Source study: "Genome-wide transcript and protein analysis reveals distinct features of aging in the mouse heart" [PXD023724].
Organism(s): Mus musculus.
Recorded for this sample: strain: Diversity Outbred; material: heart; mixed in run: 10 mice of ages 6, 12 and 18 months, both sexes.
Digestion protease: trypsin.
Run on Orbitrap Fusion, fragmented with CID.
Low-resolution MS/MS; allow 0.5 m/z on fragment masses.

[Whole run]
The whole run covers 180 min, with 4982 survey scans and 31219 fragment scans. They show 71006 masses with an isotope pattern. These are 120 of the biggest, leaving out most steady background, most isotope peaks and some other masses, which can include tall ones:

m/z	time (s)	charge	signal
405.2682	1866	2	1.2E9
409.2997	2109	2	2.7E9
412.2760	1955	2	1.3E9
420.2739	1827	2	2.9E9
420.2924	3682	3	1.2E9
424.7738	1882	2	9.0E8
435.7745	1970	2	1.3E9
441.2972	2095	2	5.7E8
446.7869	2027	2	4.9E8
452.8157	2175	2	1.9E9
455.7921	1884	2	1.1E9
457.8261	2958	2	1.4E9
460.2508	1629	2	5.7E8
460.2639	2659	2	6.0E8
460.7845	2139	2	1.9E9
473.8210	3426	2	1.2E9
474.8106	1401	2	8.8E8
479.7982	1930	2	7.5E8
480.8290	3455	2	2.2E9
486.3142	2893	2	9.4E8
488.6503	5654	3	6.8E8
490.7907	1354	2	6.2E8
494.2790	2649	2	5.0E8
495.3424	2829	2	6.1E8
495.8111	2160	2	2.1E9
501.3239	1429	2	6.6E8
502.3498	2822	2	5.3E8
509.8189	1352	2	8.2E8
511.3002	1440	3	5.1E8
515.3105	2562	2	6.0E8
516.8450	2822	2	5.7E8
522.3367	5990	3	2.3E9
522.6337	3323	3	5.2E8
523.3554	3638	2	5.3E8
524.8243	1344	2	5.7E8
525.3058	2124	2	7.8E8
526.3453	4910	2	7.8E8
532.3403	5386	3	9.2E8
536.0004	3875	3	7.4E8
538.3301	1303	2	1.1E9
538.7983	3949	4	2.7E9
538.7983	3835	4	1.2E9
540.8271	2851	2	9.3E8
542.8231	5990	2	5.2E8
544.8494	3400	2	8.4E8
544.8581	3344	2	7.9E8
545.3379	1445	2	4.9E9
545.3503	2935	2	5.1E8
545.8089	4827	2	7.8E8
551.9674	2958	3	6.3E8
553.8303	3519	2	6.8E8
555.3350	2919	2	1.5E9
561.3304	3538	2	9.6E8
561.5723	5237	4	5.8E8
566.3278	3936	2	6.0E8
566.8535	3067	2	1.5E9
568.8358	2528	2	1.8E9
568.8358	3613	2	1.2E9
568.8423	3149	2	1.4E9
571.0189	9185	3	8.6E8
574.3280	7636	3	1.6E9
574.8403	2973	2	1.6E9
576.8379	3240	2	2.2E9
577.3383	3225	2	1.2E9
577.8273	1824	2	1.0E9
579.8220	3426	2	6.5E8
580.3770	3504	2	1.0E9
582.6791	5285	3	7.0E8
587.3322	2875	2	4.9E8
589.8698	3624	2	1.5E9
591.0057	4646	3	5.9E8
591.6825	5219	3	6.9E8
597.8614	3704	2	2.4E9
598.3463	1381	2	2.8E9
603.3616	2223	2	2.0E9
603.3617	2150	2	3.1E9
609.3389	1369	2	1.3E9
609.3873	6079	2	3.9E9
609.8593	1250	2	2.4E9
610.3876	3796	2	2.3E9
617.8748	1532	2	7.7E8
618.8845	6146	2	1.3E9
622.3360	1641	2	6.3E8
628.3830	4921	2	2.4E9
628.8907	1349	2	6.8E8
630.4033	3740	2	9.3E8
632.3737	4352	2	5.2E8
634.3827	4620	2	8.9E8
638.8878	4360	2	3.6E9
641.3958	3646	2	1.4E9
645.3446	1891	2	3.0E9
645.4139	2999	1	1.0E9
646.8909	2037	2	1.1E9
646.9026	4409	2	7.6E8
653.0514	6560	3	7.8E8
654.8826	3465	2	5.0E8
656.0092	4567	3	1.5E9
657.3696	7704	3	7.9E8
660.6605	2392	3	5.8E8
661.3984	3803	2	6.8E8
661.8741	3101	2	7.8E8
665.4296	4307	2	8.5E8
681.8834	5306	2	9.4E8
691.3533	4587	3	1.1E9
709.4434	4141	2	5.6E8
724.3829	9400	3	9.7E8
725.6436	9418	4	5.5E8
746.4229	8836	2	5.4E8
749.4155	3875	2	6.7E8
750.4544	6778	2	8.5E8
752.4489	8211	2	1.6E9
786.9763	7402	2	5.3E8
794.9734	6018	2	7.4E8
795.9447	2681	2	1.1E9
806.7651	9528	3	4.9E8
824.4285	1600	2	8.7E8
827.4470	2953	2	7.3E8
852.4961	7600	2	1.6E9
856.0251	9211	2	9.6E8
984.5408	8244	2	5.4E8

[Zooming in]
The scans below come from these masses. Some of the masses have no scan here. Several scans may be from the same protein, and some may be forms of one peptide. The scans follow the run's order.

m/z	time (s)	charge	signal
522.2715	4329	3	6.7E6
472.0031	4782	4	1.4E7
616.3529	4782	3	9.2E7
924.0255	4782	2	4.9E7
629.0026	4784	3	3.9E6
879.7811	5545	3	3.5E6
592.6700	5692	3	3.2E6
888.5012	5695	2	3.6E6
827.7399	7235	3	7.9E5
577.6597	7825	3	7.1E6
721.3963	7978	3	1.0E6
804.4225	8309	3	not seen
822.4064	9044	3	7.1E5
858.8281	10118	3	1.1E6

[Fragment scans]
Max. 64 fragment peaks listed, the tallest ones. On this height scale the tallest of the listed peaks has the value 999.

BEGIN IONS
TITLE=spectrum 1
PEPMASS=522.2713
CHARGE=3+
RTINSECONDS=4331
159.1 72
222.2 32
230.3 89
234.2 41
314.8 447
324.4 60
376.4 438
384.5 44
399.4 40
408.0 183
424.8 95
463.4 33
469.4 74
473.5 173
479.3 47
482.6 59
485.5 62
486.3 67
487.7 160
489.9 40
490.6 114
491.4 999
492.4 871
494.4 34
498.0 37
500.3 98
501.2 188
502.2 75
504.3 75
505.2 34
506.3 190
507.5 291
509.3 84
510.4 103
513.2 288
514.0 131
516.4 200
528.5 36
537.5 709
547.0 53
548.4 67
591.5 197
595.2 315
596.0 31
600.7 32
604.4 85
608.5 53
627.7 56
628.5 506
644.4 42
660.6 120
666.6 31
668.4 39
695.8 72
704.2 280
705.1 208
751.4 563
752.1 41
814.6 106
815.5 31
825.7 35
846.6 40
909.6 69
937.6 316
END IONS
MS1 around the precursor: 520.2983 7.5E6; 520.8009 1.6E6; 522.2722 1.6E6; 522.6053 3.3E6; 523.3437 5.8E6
Putative peptide: [+229.1629]-FDVC[+57.0215]WHDK[+229.1629] (confidence 0.99)
Source protein: Tripartite motif-containing protein 72 (Trim72, Q1XH17)
Peaks accounted for: 491.4 y2; 537.5 y6^2; 751.4 b4; 628.5 y3; 314.8 y3^2; 376.4 y1; 937.6 b5; 595.2 b7^2 or y7^2; 516.4 p-H2O^3; 591.5 b3; 408.0 y4^2; 487.7 y5^2; 814.6 y4; 469.4 b5^2; 159.1 immonium W; 815.5 y4 isotope

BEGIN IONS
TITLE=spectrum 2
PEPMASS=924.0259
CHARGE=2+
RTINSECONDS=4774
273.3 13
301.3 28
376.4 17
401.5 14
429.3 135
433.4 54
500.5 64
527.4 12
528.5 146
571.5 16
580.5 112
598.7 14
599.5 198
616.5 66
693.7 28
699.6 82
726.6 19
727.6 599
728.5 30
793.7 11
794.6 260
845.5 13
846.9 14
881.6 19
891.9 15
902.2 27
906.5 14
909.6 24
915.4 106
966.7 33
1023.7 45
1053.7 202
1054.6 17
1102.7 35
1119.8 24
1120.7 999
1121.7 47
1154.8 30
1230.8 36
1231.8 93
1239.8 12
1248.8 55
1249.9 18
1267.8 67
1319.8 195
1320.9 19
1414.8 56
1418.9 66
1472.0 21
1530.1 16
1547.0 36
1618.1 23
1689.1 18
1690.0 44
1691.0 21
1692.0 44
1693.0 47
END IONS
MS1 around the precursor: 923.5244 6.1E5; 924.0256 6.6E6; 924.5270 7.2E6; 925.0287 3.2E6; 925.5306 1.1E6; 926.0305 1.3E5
Putative peptide: [+229.1629]-AQVAQPGGDTIFGK[+229.1629] (confidence 0.99)
Source protein: Adenosine 5'-monophosphoramidase HINT1 (Hint1, P70349)
Peaks accounted for: 1120.7 y9; 727.6 b5; 794.6 y5; 1053.7 b9; 599.5 b4; 1319.8 y11; 528.5 b3; 429.3 b2; 580.5 y3; 915.4 p-H2O^2; 1231.8 y10-NH3; 699.6 a5; 1267.8 b11; 1418.9 y12; 500.5 a3; 1414.8 b12; 1248.8 y10; 433.4 y2; 1121.7 y9 isotope; 1023.7 y8; 1230.8 y10-H2O; 1547.0 y13; 1102.7 y9-H2O; 966.7 y7; 1154.8 b10; 728.5 b5 isotope; 693.7 y4; 301.3 b1; 909.6 y6; 1472.0 b13; 881.6 b7; 1320.9 y11 isotope; 376.4 y1; 1054.6 b9 isotope; 273.3 a1

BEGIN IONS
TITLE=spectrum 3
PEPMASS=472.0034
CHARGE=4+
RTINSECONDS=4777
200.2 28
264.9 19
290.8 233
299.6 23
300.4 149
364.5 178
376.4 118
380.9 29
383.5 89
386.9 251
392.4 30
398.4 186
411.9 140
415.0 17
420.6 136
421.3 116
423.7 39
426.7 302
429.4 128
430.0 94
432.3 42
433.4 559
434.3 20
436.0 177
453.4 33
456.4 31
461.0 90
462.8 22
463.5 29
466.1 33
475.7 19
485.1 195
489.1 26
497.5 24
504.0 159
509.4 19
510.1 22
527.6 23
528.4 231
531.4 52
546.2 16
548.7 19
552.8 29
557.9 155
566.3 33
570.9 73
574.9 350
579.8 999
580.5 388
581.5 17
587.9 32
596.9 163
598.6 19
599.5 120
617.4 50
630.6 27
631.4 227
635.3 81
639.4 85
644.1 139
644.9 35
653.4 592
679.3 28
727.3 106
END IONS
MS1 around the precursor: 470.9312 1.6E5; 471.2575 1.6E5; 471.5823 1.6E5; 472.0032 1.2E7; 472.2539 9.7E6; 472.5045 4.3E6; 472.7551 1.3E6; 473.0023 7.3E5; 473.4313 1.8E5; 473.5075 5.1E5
Compared with scan 2, this peptide measures about 37.95 Da heavier. The peaks in common include scan 2's b2, b3, b4, y1, y2 and y3.
Putative peptide: [+229.1629]-AQVAQPGGDTIFGK[+229.1629] with a calcium ion in place of two protons (+37.947 Da); the site is not settled (confidence 0.90)
Source protein: Adenosine 5'-monophosphoramidase HINT1 (Hint1, P70349)
Peaks accounted for: 579.8 y9^2; 653.4 b11^2; 433.4 y2; 580.5 y3; 290.8 y3^2; 528.4 b3; 596.9 b10^2; 644.1 y10^2; 429.4 b2; 599.5 b4; 376.4 y1; 727.3 b12^2; 461.0 b8-H2O^2; 531.4 y8^2; 432.3 b7-H2O^2; 587.9 b10-H2O^2; 679.3 y11^2; 434.3 y2 isotope; 581.5 y3 isotope

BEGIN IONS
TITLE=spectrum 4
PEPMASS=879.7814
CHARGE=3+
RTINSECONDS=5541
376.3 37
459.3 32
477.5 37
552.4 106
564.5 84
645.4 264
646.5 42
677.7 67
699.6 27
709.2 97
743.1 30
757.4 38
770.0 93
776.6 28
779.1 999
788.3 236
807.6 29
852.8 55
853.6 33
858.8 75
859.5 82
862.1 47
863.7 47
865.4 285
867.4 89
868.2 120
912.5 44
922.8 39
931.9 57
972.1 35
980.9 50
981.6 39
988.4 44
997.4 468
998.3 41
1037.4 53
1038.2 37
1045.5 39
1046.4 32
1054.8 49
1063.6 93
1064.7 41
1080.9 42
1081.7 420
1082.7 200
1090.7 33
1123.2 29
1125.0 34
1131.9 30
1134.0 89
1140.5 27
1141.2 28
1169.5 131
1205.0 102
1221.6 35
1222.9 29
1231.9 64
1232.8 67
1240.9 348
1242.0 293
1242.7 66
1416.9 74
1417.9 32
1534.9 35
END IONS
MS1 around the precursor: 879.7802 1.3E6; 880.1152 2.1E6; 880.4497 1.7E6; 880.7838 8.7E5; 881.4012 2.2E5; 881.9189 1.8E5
Putative peptide: no peptide assigned

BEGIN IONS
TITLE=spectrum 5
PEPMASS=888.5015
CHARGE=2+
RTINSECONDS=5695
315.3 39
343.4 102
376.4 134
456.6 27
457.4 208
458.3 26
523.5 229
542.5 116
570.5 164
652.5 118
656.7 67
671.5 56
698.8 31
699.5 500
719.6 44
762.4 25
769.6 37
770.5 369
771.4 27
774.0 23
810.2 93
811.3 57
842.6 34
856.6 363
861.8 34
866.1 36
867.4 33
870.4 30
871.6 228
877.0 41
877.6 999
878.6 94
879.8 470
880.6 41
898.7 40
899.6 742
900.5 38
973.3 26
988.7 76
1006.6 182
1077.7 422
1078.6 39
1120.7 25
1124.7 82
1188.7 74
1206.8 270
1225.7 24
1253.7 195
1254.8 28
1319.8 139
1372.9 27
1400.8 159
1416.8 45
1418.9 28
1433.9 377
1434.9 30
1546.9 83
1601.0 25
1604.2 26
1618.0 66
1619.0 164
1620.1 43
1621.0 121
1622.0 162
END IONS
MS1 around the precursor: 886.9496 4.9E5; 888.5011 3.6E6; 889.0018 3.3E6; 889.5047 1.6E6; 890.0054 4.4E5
Putative peptide: [+229.1629]-INLEAEPQEFK[+229.1629] (confidence 0.99)
Source protein: PDZ and LIM domain protein 3 (Pdlim3, O70209)
Peaks accounted for: 877.6 y5; 899.6 b6; 699.5 b4; 879.8 p-H2O^2; 1077.7 y7; 1433.9 y10; 770.5 b5; 1206.8 y8; 523.5 y2; 871.6 a6; 457.4 b2; 1253.7 b9; 1006.6 y6; 570.5 b3; 1400.8 b10; 1319.8 y9; 376.4 y1; 652.5 y3; 542.5 a3; 343.4 b1; 878.6 y5 isotope; 1124.7 b8; 988.7 y6-H2O; 1188.7 y8-H2O; 671.5 a4; 1416.8 y10-NH3; 1078.6 y7 isotope; 315.3 a1; 900.5 b6 isotope; 1434.9 y10 isotope; 1254.8 b9 isotope; 771.4 b5 isotope; 1372.9 a10; 458.3 b2 isotope; 1225.7 a9

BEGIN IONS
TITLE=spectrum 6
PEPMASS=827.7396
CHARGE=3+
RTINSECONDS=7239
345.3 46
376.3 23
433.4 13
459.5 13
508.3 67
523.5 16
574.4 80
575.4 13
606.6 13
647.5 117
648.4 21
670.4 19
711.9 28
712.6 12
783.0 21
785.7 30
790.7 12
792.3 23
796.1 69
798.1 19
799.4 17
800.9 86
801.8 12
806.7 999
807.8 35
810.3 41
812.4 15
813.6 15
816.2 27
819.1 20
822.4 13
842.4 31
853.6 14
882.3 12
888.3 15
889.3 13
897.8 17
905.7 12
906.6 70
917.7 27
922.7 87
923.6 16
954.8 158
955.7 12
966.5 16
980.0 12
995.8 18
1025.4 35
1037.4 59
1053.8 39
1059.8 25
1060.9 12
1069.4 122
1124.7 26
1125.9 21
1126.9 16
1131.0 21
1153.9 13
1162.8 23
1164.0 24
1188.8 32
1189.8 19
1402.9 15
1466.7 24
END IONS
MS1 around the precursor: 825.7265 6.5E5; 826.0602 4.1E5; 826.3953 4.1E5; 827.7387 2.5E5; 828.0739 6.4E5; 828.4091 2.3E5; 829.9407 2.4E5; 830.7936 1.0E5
Putative peptide: [+229.1629]-N[+0.9840]NDGRIDYDEFLEFM[+15.9949]K[+229.1629] (confidence 0.85); else [+229.1629]-NN[+0.9840]DGRIDYDEFLEFM[+15.9949]K[+229.1629] (confidence 0.15)
Too few site-determining ions to place the modification firmly.
Source protein: Troponin C, slow skeletal and cardiac muscles (Tnnc1, P19123)
Peaks accounted for (first sequence): 954.8 y13^2; 1069.4 y15^2; 647.5 b9^2; 574.4 b3; 906.6 b13^2; 508.3 b7^2; 345.3 b1; 1053.8 b15^2; 1188.8 y7; 785.7 b11^2; 711.9 b10^2; 1059.8 y6; 1466.7 y9; 376.3 y1; 1189.8 y7 isotope; 575.4 b3 isotope; 1060.9 y6 isotope

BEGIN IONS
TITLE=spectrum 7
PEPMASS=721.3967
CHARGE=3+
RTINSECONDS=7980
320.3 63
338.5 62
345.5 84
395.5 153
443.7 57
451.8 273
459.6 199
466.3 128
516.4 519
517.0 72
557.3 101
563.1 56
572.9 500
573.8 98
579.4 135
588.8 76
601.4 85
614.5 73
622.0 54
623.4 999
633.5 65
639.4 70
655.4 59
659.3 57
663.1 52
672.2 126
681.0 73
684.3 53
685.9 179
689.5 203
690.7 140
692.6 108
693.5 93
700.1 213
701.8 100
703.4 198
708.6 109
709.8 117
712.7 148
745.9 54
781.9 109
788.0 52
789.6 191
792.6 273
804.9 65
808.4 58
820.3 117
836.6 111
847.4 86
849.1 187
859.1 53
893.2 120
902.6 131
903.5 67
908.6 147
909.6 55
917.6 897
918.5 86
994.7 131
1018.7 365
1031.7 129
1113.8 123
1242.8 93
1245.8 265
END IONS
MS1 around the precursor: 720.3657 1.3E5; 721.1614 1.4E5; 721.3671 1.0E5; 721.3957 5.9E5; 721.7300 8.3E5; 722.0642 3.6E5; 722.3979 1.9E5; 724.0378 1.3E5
Putative peptide: [+229.1629]-ESPM[+15.9949]VLELTPQIIQYR (confidence 0.99)
Source protein: Transcription termination factor 2, mitochondrial (Mterf2, Q8BKY8)
Peaks accounted for: 623.4 b9^2; 917.6 y7; 516.4 b7^2; 572.9 b8^2; 1018.7 y8; 792.6 b12^2; 1245.8 b9; 459.6 y7^2; 789.6 b5; 849.1 b13^2; 579.4 y4; 902.6 b6 or y15^2; 994.7 b15^2; 1031.7 b7; 466.3 y3; 672.2 b10^2; 692.6 y5; 918.5 y7 isotope; 614.5 b9-H2O^2; 320.3 y2-H2O; 338.5 y2; 622.0 y10-H2O^2; 859.1 y14^2; 663.1 b10-H2O^2

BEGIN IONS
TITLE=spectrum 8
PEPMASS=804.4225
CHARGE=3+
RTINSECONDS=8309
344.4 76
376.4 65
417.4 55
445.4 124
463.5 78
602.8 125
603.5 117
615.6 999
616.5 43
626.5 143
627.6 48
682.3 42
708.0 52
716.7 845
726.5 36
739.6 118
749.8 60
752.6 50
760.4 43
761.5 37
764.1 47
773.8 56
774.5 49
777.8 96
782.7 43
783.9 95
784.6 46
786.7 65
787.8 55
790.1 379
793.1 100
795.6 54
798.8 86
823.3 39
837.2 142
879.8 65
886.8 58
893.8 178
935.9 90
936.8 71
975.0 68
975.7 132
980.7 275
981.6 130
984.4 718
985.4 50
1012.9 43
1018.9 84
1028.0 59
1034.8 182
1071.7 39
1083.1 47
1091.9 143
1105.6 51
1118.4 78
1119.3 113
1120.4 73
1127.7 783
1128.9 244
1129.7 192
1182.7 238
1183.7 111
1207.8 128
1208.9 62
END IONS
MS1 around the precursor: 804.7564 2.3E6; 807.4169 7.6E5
Putative peptide: no confident match

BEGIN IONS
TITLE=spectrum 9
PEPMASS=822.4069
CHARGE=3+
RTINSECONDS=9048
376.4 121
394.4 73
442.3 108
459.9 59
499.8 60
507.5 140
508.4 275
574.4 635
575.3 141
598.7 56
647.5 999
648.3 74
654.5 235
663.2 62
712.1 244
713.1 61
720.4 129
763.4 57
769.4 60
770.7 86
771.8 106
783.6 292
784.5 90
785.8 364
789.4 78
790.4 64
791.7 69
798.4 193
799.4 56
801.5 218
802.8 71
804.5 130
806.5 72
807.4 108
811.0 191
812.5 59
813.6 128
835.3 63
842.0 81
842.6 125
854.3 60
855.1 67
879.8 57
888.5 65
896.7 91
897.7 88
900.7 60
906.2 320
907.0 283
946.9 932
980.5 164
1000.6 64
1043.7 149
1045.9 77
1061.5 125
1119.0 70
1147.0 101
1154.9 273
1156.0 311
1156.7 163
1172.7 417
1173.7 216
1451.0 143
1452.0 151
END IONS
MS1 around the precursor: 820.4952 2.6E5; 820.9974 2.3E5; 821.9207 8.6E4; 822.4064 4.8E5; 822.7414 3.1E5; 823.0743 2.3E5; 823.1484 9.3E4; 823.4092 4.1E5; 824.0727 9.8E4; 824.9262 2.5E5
Compared with scan 6, this peptide measures about 16.00 Da lighter. Shared peaks include that scan's b3, b7^2, b9^2, b10^2, b11^2, b13^2 and y1. Shifted by that mass, divided by the ion's charge: scan 6's b15^2 to 1045.9, y6 to 1043.7, y7 to 1172.7, y9 to 1451.0, y13^2 to 946.9.
Putative peptide: [+229.1629]-NN[+0.9840]DGRIDYDEFLEFMK[+229.1629] (confidence 0.75); else [+229.1629]-N[+0.9840]NDGRIDYDEFLEFMK[+229.1629] (confidence 0.20)
Too few site-determining ions to place the modification firmly.
Source protein: Troponin C, slow skeletal and cardiac muscles (Tnnc1, P19123)
Peaks accounted for (first sequence): 647.5 b9^2; 946.9 y13^2; 574.4 b3; 1172.7 y7; 785.8 b11^2; 906.2 b13^2; 783.6 y4; 508.4 b7^2; 712.1 b10^2; 654.5 y3; 1173.7 y7 isotope; 1452.0 y9 isotope; 1043.7 y6; 1451.0 y9; 575.3 b3 isotope; 507.5 y2; 1061.5 y15^2; 376.4 y1; 442.3 b2-NH3; 896.7 y5; 784.5 y4 isotope; 842.0 b12^2; 1045.9 b15^2; 394.4 b5^2; 900.7 b6

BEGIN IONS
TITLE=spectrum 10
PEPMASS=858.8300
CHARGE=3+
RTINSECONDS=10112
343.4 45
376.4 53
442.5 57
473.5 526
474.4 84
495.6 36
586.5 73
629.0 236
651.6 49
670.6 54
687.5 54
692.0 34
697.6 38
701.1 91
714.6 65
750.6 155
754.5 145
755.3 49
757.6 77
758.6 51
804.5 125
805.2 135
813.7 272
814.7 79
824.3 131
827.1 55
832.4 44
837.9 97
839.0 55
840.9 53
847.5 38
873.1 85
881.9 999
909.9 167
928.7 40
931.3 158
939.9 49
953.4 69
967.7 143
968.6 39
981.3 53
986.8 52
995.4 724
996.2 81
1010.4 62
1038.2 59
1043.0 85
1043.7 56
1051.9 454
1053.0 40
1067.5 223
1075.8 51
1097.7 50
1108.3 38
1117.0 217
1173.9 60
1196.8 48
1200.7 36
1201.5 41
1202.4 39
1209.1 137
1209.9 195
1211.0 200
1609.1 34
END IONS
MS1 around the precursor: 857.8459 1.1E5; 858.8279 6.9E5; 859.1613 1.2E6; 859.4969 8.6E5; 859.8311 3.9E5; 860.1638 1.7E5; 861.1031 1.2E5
Putative peptide: [+229.1629]-LVNNSPLPQSVVFDVQIPK[+229.1629] with a sodium ion in place of a proton (+21.982 Da) (unlocalised) (confidence 0.90)
Source protein: Inter-alpha-trypsin inhibitor heavy chain H2 (Itih2, Q61703)
Peaks accounted for: 881.9 b14^2; 995.4 b16^2; 473.5 y2; 1051.9 b17^2; 813.7 y5; 1067.5 y17^2; 1117.0 y18^2; 909.9 y14^2; 931.3 b15^2; 967.7 b7; 1043.0 b17-H2O^2; 474.4 y2 isotope; 814.7 y5 isotope; 757.6 b5; 586.5 y3; 953.4 y15^2; 714.6 y4; 1010.4 y16^2; 442.5 b2; 670.6 b4; 376.4 y1; 1097.7 y7; 1196.8 y8; 343.4 b1; 968.6 b7 isotope; 697.6 y4-NH3; 692.0 y10^2

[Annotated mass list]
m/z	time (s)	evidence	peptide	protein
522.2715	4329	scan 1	[+229.1629]-FDVC[+57.0215]WHDK[+229.1629]	Trim72
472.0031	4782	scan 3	[+229.1629]-AQVAQPGGDTIFGK[+229.1629] with a calcium ion in place of two protons (+37.947 Da); the site is not settled	Hint1
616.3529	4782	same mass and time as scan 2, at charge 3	[+229.1629]-AQVAQPGGDTIFGK[+229.1629]	Hint1
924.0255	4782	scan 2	[+229.1629]-AQVAQPGGDTIFGK[+229.1629]	Hint1
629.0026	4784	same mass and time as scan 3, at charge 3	[+229.1629]-AQVAQPGGDTIFGK[+229.1629] and a calcium ion in place of two protons (+37.947 Da), position not fixed by the fragments	Hint1
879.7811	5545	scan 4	unassigned	-
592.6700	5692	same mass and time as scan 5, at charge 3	[+229.1629]-INLEAEPQEFK[+229.1629]	Pdlim3
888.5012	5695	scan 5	[+229.1629]-INLEAEPQEFK[+229.1629]	Pdlim3
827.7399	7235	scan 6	[+229.1629]-N[+0.9840]NDGRIDYDEFLEFM[+15.9949]K[+229.1629] (site uncertain)	Tnnc1
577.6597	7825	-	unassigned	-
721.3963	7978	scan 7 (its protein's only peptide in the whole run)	[+229.1629]-ESPM[+15.9949]VLELTPQIIQYR	Mterf2 (rests on one peptide)
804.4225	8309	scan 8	unassigned	-
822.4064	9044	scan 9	[+229.1629]-NN[+0.9840]DGRIDYDEFLEFMK[+229.1629] (site uncertain)	Tnnc1
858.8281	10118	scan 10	[+229.1629]-LVNNSPLPQSVVFDVQIPK[+229.1629] and a sodium ion in place of a proton (+21.982 Da), position not fixed by the fragments	Itih2